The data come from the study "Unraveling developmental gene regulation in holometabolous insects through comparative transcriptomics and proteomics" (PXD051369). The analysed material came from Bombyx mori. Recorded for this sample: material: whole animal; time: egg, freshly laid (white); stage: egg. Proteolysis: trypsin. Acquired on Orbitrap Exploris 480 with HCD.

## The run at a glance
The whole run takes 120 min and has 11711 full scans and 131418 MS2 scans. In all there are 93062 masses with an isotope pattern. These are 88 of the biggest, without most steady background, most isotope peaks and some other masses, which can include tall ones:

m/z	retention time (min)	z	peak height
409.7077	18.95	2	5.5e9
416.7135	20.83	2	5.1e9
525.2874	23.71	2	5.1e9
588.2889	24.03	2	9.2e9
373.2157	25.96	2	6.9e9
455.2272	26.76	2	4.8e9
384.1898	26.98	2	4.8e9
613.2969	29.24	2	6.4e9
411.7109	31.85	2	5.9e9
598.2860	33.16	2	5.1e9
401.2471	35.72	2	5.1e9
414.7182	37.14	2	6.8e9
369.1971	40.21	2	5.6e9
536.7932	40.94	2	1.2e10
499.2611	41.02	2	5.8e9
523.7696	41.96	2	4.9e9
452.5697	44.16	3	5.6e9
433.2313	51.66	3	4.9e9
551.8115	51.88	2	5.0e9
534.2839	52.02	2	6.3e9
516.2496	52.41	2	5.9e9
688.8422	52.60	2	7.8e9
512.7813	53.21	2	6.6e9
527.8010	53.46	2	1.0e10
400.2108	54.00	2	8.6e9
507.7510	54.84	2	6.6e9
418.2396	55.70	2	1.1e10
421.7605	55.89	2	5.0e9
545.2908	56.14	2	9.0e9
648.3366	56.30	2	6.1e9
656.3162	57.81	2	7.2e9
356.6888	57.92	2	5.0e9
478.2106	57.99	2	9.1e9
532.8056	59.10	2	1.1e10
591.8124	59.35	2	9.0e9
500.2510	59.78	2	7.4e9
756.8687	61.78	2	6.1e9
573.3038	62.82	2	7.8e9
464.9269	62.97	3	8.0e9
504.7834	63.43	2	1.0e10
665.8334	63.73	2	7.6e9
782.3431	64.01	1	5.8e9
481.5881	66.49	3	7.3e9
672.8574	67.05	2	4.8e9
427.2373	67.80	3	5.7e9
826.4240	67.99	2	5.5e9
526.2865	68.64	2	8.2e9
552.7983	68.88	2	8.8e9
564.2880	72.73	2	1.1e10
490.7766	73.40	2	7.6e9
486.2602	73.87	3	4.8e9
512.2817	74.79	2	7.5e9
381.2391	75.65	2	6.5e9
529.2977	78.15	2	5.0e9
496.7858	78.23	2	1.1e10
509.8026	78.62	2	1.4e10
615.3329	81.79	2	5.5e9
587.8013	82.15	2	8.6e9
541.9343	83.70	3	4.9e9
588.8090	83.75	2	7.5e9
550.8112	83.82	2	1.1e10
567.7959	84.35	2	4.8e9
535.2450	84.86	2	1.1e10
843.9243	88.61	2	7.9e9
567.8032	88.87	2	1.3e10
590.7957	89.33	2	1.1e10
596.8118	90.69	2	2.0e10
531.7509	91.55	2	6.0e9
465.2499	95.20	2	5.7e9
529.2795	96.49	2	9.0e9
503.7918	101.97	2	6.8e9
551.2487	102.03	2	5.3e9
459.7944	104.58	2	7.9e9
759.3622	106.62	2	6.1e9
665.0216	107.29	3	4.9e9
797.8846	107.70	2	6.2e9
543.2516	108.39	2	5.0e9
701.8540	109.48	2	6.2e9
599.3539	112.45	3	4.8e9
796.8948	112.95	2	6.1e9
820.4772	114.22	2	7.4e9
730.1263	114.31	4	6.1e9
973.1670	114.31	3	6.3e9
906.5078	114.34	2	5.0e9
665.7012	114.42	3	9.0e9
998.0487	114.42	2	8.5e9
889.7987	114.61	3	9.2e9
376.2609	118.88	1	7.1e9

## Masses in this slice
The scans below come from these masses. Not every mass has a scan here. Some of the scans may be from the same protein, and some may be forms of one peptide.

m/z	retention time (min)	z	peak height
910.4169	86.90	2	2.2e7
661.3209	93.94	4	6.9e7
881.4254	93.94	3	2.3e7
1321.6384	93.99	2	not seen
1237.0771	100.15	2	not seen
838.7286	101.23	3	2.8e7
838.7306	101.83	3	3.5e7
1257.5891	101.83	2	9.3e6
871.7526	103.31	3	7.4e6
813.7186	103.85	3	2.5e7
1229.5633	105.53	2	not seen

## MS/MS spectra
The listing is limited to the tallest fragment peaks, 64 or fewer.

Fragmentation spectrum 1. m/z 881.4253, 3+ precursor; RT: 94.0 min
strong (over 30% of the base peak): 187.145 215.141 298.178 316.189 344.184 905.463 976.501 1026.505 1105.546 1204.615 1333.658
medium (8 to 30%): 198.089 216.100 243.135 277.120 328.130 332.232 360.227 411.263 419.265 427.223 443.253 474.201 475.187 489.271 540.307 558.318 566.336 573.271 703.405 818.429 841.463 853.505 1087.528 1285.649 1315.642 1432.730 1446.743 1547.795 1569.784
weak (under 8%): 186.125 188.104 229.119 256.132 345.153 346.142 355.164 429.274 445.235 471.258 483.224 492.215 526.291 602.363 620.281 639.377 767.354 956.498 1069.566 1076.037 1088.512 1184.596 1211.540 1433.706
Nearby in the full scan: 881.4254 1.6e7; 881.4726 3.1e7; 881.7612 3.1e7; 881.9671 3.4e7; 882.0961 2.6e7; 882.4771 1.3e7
Ranked matches:
#1 QSFEVPEQQHFTDLDFQFSK[+57.0215]K, 0.60
#2 QSFEVPEQQHFTDLDFQFSKK[+57.0215], 0.15
From: Egg-specific protein (693022, Q17219), if the peptide is right
Annotated peaks, taking the likeliest candidate: 332.232 is y2; 419.265 is y3; 566.336 is y4; 841.463 is y6; 956.498 is y7; 1069.566 is y8; 1184.596 is y9; 1285.649 is y10; 1432.730 is y11; 1569.784 is y12; 1026.505 is y16^2; 1076.037 is y17^2; 216.100 is b2; 492.215 is b4; 526.291 is y8-H2O^2; 198.089 is b2-H2O; 346.142 is b3-NH3; 474.201 is b4-H2O; 475.187 is b4-NH3; 573.271 is b5-H2O; 188.104 is a2; 355.164 is int(PEQ); 483.224 is int(PEQQ); 620.281 is int(PEQQH); 767.354 is int(PEQQHF)

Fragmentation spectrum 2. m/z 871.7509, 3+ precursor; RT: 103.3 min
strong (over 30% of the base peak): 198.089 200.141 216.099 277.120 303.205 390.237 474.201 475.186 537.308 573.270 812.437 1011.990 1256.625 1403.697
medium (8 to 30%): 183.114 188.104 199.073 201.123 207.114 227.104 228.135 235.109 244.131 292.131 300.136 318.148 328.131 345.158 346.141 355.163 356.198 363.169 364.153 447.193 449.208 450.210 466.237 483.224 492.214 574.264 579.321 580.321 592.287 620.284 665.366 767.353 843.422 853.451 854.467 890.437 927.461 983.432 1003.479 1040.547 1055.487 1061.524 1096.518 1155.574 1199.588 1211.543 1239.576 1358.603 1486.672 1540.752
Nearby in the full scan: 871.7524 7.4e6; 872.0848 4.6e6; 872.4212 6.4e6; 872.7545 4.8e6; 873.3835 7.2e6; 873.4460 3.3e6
Ranked matches:
#1 QSFEVPEQQHFTDLDFQFSK[+27.9949]K, 0.85
From: Egg-specific protein (693022, Q17219)
Annotated peaks: 303.205 is y2; 390.237 is y3; 537.308 is y4; 665.366 is y5; 812.437 is y6; 927.461 is y7; 1040.547 is y8; 1155.574 is y9; 1256.625 is y10; 1403.697 is y11; 1540.752 is y12; 1011.990 is y16^2; 1061.524 is y17^2; 1199.588 is y19^2; 216.099 is b2; 363.169 is b3; 492.214 is b4; 1003.479 is y16-NH3^2; 198.089 is b2-H2O; 199.073 is b2-NH3; 345.158 is b3-H2O; 346.141 is b3-NH3; 474.201 is b4-H2O; 475.186 is b4-NH3; 573.270 is b5-H2O; 1055.487 is b9-H2O; 188.104 is a2; 207.114 is int(SF-CO); 227.104 is int(PE); 235.109 is int(SF); 244.131 is int(SK[+27.9949]); 277.120 is int(FE); 355.163 is int(PEQ); 364.153 is int(SFE); 483.224 is int(PEQQ); 620.284 is int(PEQQH); 767.353 is int(PEQQHF)

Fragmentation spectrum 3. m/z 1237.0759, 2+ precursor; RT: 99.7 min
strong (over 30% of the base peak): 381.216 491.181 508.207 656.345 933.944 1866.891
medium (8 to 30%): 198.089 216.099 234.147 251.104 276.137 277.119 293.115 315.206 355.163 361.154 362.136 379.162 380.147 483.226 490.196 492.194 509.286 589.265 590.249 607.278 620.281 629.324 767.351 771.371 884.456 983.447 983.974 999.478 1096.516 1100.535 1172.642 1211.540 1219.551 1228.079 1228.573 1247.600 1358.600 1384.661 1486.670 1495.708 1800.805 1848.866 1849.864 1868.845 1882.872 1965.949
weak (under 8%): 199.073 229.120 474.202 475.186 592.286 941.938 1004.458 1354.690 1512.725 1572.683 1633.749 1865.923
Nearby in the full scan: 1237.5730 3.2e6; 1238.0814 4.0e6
Ranked matches: none found

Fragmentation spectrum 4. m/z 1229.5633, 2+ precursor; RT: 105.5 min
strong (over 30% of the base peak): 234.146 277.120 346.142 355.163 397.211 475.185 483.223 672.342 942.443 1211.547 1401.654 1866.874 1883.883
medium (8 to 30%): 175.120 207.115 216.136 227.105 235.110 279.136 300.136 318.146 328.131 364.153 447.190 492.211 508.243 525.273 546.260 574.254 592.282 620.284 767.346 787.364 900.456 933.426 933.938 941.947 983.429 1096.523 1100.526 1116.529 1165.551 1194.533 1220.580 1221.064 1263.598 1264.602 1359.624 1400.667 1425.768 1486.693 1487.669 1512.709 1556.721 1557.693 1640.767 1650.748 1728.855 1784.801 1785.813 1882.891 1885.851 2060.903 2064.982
Ranked matches:
#1 Q[+0.9840]SFEVPEQQHFTDLDFQFSK, 0.80
From: Egg-specific protein (693022, Q17219), if the peptide is right
Annotated peaks: 234.146 is y2; 1100.526 is y9; 1512.709 is y12; 1640.767 is y13; 1866.874 is y15; 933.938 is y15^2; 364.153 is b3; 1211.547 is b10; 216.136 is y2-H2O; 346.142 is b3-H2O; 475.185 is b4-H2O; 574.254 is b5-H2O; 1784.801 is b15-H2O; 2060.903 is b17-NH3; 1220.580 is precursor-H2O^2; 1221.064 is precursor-NH3^2; 355.163 is int(PEQ); 483.223 is int(PEQQ); 620.284 is int(PEQQH); 767.346 is int(PEQQHF)

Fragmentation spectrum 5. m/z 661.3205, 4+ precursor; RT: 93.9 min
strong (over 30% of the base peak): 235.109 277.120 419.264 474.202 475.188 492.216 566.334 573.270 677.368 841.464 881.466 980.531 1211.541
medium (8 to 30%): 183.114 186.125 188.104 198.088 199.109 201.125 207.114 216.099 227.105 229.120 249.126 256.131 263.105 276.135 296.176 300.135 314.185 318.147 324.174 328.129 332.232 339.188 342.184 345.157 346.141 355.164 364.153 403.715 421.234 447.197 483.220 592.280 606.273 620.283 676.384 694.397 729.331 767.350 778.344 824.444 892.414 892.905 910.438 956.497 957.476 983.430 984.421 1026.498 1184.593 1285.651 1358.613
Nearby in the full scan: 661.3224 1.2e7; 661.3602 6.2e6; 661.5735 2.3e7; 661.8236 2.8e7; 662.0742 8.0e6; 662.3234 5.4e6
Against scan 2, this peptide measures about 29.02 Da heavier. Shared peaks include that scan's b2 and b4. Shifted by that mass: that scan's y2 to 332.232, y3 to 419.264, y4 to 566.334, y5 to 694.397, y6 to 841.464.
Ranked matches:
#1 QSFEVPEQQHFTDLDFQFSK[+57.0215]K, 0.65
#2 QSFEVPEQQHFTDLDFQFSKK[+57.0215], 0.10
From: Egg-specific protein (693022, Q17219), if the peptide is right
Annotated peaks, taking the likeliest candidate: 332.232 is y2; 419.264 is y3; 566.334 is y4; 694.397 is y5; 841.464 is y6; 421.234 is y6^2; 956.497 is y7; 1184.593 is y9; 1285.651 is y10; 1026.498 is y16^2; 216.099 is b2; 492.216 is b4; 676.384 is y5-H2O; 677.368 is y5-NH3; 339.188 is y5-NH3^2; 824.444 is y6-NH3; 198.088 is b2-H2O; 345.157 is b3-H2O; 346.141 is b3-NH3; 474.202 is b4-H2O; 475.188 is b4-NH3; 573.270 is b5-H2O; 778.344 is b13-H2O^2; 892.414 is b15-H2O^2; 892.905 is b15-NH3^2; 188.104 is a2; 199.109 is int(PE-CO); 201.125 is int(EV-CO); 207.114 is int(SF-CO); 227.105 is int(PE); 229.120 is int(EV); 235.109 is int(SF); 249.126 is int(FT); 263.105 is int(DF); 276.135 is int(FQ); 277.120 is int(FE); 355.164 is int(PEQ); 364.153 is int(SFE); 483.220 is int(PEQQ); 620.283 is int(PEQQH); 767.350 is int(PEQQHF)

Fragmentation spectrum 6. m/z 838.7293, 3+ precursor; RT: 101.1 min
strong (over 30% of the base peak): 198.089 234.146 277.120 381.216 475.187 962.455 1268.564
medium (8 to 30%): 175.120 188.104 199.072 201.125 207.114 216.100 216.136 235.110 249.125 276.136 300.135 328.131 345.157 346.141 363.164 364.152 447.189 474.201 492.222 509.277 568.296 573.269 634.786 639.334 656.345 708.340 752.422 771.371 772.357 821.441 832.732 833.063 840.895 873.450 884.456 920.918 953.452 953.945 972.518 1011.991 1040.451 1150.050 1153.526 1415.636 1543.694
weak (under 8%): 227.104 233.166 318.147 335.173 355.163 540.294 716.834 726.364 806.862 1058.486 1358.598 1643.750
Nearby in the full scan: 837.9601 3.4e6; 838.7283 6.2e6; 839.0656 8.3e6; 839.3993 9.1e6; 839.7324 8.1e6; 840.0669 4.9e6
Against scan 2, the neutral mass is about 99.06 Da lighter. The peaks in common include scan 2's b2 and b3. Shifted by that mass, divided by the ion's charge: that scan's y16^2 to 962.455 (y15^2 here), y17^2 to 1011.991 (y16^2 here), y19^2 to 1150.050 (y18^2 here).
Ranked matches:
#1 QSFEVPEQQH[+57.0215]FTDLDFQFSK, 0.55
#2 QSFEVPEQQHFTD[+57.0215]LDFQFSK, 0.10
#3 QSFEVPE[+57.0215]QQHFTDLDFQFSK, 0.05
From: Egg-specific protein (693022, Q17219), if the peptide is right
Annotated peaks, taking the likeliest candidate: 234.146 is y2; 381.216 is y3; 509.277 is y4; 656.345 is y5; 771.371 is y6; 884.456 is y7; 962.455 is y15^2; 1011.991 is y16^2; 1150.050 is y18^2; 216.100 is b2; 363.164 is b3; 216.136 is y2-H2O; 840.895 is y13-NH3^2; 953.452 is y15-H2O^2; 953.945 is y15-NH3^2; 198.089 is b2-H2O; 199.072 is b2-NH3; 345.157 is b3-H2O; 346.141 is b3-NH3; 474.201 is b4-H2O; 475.187 is b4-NH3; 573.269 is b5-H2O; 806.862 is b13-H2O^2; 920.918 is b15-H2O^2; 1058.486 is b17-H2O^2; 188.104 is a2; 335.173 is a3; 832.732 is precursor-H2O^3; 833.063 is precursor-NH3^3; 207.114 is int(SF-CO); 227.104 is int(PE); 235.110 is int(SF); 249.125 is int(FT); 276.136 is int(FQ); 277.120 is int(FE); 355.163 is int(PEQ); 364.152 is int(SFE)

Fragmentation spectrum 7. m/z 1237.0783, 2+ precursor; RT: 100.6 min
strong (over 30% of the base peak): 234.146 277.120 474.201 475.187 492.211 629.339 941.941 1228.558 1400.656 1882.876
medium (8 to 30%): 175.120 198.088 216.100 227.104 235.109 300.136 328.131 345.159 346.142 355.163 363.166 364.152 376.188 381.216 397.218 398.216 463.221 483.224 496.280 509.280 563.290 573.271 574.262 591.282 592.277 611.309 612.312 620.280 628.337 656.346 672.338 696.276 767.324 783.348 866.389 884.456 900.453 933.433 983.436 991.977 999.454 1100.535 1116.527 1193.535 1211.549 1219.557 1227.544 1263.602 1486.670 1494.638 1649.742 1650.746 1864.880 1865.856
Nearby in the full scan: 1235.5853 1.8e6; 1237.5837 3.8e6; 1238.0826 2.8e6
Ranked matches: no confident match

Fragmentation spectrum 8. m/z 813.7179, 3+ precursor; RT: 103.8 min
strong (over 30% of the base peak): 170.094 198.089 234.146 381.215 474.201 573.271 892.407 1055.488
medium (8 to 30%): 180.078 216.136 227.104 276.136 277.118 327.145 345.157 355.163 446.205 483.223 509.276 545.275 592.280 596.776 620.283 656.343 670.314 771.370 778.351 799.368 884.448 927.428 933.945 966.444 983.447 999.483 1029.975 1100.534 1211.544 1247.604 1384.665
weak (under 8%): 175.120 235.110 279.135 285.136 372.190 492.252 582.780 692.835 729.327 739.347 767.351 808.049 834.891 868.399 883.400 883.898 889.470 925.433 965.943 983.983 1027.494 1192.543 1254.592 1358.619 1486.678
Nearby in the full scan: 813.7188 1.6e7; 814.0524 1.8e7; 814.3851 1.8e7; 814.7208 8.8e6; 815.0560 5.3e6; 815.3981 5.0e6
Ranked matches:
#1 QS[-18.0106]FEVPEQQHFTDLDFQFSK, 0.85
From: Egg-specific protein (693022, Q17219)
Annotated peaks: 234.146 is y2; 381.215 is y3; 509.276 is y4; 656.343 is y5; 771.370 is y6; 999.483 is y8; 1100.534 is y9; 1247.604 is y10; 1384.665 is y11; 692.835 is y11^2; 933.945 is y15^2; 198.089 is b2; 345.157 is b3; 474.201 is b4; 573.271 is b5; 799.368 is b7; 927.428 is b8; 1055.488 is b9; 1192.543 is b10; 596.776 is b10^2; 778.351 is b13^2; 834.891 is b14^2; 892.407 is b15^2; 965.943 is b16^2; 1029.975 is b17^2; 216.136 is y2-H2O; 492.252 is y4-NH3; 925.433 is y15-NH3^2; 180.078 is b2-H2O; 327.145 is b3-H2O; 883.400 is b15-H2O^2; 883.898 is b15-NH3^2; 170.094 is a2; 446.205 is a4; 545.275 is a5; 1027.494 is a9; 808.049 is precursor-NH3^3; 227.104 is int(PE); 235.110 is int(FS); 276.136 is int(FQ); 277.118 is int(FE); 285.136 is int(HF); 355.163 is int(PEQ); 483.223 is int(PEQQ); 620.283 is int(PEQQH); 767.351 is int(PEQQHF); 966.444 is b16^2 isotope

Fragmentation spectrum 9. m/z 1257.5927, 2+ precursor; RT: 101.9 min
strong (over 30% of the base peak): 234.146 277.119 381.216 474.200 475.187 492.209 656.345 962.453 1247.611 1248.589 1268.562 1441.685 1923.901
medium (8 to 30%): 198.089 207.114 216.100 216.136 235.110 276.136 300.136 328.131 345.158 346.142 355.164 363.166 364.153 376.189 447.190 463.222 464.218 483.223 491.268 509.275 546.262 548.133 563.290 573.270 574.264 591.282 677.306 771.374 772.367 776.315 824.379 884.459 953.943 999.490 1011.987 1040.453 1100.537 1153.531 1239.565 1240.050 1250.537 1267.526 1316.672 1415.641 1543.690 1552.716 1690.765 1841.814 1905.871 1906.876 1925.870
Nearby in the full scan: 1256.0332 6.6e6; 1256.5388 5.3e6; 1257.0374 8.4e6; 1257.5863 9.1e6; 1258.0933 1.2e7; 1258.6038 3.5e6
Compared with scan 8, the neutral mass is about 75.04 Da heavier. Shared peaks include scan 8's y2, y3, y4, y5, y6, y8, y9 and y10.
Ranked matches:
#1 QSFEVPEQQH[+57.0215]FTDLDFQFSK, 0.90
From: Egg-specific protein (693022, Q17219)
Annotated peaks: 234.146 is y2; 381.216 is y3; 509.275 is y4; 656.345 is y5; 771.374 is y6; 884.459 is y7; 999.490 is y8; 1100.537 is y9; 1247.611 is y10; 1441.685 is y11; 1923.901 is y15; 962.453 is y15^2; 1011.987 is y16^2; 216.100 is b2; 363.166 is b3; 492.209 is b4; 591.282 is b5; 216.136 is y2-H2O; 491.268 is y4-H2O; 1552.716 is y12-NH3; 1905.871 is y15-H2O; 1906.876 is y15-NH3; 953.943 is y15-NH3^2; 198.089 is b2-H2O; 345.158 is b3-H2O; 346.142 is b3-NH3; 474.200 is b4-H2O; 475.187 is b4-NH3; 573.270 is b5-H2O; 1841.814 is b15-NH3; 464.218 is a4; 563.290 is a5; 1248.589 is precursor-H2O^2; 207.114 is int(SF-CO); 235.110 is int(SF); 276.136 is int(FQ); 277.119 is int(FE); 355.164 is int(PEQ); 364.153 is int(SFE); 376.189 is int(FEV); 463.222 is int(SFEV); 483.223 is int(PEQQ); 677.306 is int(PEQQH[+57.0215]); 824.379 is int(PEQQH[+57.0215]F)

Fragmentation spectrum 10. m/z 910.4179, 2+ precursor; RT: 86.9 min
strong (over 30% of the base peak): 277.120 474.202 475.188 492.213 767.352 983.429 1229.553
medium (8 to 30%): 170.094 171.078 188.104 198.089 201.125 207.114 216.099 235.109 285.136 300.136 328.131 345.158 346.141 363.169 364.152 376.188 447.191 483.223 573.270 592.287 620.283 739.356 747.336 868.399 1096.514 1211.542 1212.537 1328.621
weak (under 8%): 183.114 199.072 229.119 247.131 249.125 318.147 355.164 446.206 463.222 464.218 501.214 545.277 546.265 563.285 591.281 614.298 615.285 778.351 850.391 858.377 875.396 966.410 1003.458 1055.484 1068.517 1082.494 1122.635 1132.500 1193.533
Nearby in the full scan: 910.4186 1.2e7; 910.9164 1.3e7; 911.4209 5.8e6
Compared with scan 9, this peptide measures about 694.35 Da lighter. The peaks in common include that scan's b2, b3, b4 and b5. Shifted by that mass, divided by the ion's charge: that scan's y11 to 747.336 (y6 here), y15 to 1229.553 (y10 here), y15^2 to 615.285 (y10^2 here).
Ranked matches:
#1 QSFEVPEQQHFTDLD, 0.99
From: Egg-specific protein (693022, Q17219)
Annotated peaks: 247.131 is y2; 747.336 is y6; 875.396 is y7; 1003.458 is y8; 1132.500 is y9; 1229.553 is y10; 615.285 is y10^2; 1328.621 is y11; 216.099 is b2; 363.169 is b3; 492.213 is b4; 591.281 is b5; 229.119 is y2-H2O; 858.377 is y7-NH3; 1211.542 is y10-H2O; 1212.537 is y10-NH3; 198.089 is b2-H2O; 199.072 is b2-NH3; 345.158 is b3-H2O; 346.141 is b3-NH3; 474.202 is b4-H2O; 475.188 is b4-NH3; 573.270 is b5-H2O; 1055.484 is b9-H2O; 1193.533 is b10-NH3; 778.351 is b13-H2O^2; 188.104 is a2; 464.218 is a4; 563.285 is a5; 207.114 is int(SF-CO); 235.109 is int(SF); 249.125 is int(FT); 277.120 is int(FE); 285.136 is int(HF); 355.164 is int(PEQ); 364.152 is int(SFE); 376.188 is int(FEV); 463.222 is int(SFEV); 483.223 is int(PEQQ); 501.214 is int(HFTD); 620.283 is int(PEQQH); 767.352 is int(PEQQHF)

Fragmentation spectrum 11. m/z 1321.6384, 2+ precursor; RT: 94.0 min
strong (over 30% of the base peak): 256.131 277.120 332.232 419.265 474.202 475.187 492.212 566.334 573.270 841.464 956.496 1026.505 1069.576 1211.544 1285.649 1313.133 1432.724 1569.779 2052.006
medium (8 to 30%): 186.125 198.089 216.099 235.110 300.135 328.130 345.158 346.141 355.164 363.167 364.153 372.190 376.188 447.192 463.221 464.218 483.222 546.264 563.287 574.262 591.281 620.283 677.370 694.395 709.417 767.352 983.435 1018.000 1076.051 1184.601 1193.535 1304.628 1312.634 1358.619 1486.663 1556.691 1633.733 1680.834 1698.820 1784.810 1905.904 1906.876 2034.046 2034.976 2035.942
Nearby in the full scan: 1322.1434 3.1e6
Against scan 2, the neutral mass is about 29.03 Da heavier. Shared peaks include scan 2's b2, b3 and b4. Moved by the same mass: scan 2's y2 to 332.232, y3 to 419.265, y4 to 566.334, y5 to 694.395, y6 to 841.464.
Ranked matches:
#1 QSFEVPEQQHFTDLDFQFSK[+57.0215]K, 0.60
#2 QSFEVPEQQHFTDLDFQFSKK[+57.0215], 0.15
From: Egg-specific protein (693022, Q17219), if the peptide is right
Annotated peaks, taking the likeliest candidate: 332.232 is y2; 419.265 is y3; 566.334 is y4; 694.395 is y5; 841.464 is y6; 956.496 is y7; 1069.576 is y8; 1184.601 is y9; 1285.649 is y10; 1432.724 is y11; 1569.779 is y12; 2052.006 is y16; 1026.505 is y16^2; 216.099 is b2; 363.167 is b3; 492.212 is b4; 591.281 is b5; 677.370 is y5-NH3; 2034.976 is y16-NH3; 198.089 is b2-H2O; 345.158 is b3-H2O; 346.141 is b3-NH3; 474.202 is b4-H2O; 475.187 is b4-NH3; 573.270 is b5-H2O; 1193.535 is b10-NH3; 1556.691 is b13-NH3; 464.218 is a4; 563.287 is a5; 1312.634 is precursor-H2O^2; 1313.133 is precursor-NH3^2; 235.110 is int(SF); 277.120 is int(FE); 355.164 is int(PEQ); 364.153 is int(SFE); 376.188 is int(FEV); 463.221 is int(SFEV); 483.222 is int(PEQQ); 620.283 is int(PEQQH); 767.352 is int(PEQQHF)

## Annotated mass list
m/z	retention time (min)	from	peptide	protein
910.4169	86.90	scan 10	QSFEVPEQQHFTDLD	Egg-specific protein (Q17219)
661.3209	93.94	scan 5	QSFEVPEQQHFTDLDFQFSK[+57.0215]K (uncertain)	Egg-specific protein (Q17219), if the peptide is right
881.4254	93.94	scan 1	QSFEVPEQQHFTDLDFQFSK[+57.0215]K (uncertain)	Egg-specific protein (Q17219), if the peptide is right
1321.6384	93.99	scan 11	QSFEVPEQQHFTDLDFQFSK[+57.0215]K (uncertain)	Egg-specific protein (Q17219), if the peptide is right
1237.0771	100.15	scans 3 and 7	not assigned	-
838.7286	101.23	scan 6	QSFEVPEQQH[+57.0215]FTDLDFQFSK (uncertain)	Egg-specific protein (Q17219), if the peptide is right
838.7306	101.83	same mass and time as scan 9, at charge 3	QSFEVPEQQH[+57.0215]FTDLDFQFSK	Egg-specific protein (Q17219)
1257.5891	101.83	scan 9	QSFEVPEQQH[+57.0215]FTDLDFQFSK	Egg-specific protein (Q17219)
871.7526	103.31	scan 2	QSFEVPEQQHFTDLDFQFSK[+27.9949]K	Egg-specific protein (Q17219)
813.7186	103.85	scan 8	QS[-18.0106]FEVPEQQHFTDLDFQFSK	Egg-specific protein (Q17219)
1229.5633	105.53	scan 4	Q[+0.9840]SFEVPEQQHFTDLDFQFSK (uncertain)	Egg-specific protein (Q17219), if the peptide is right

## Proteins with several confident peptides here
- Scans 2, 8, 9 and 10: 3 peptides of Egg-specific protein (693022, Q17219). These scans cover residues 522-542 of its 559 residues. Scans 1, 4, 5, 6 and 11 may belong here too.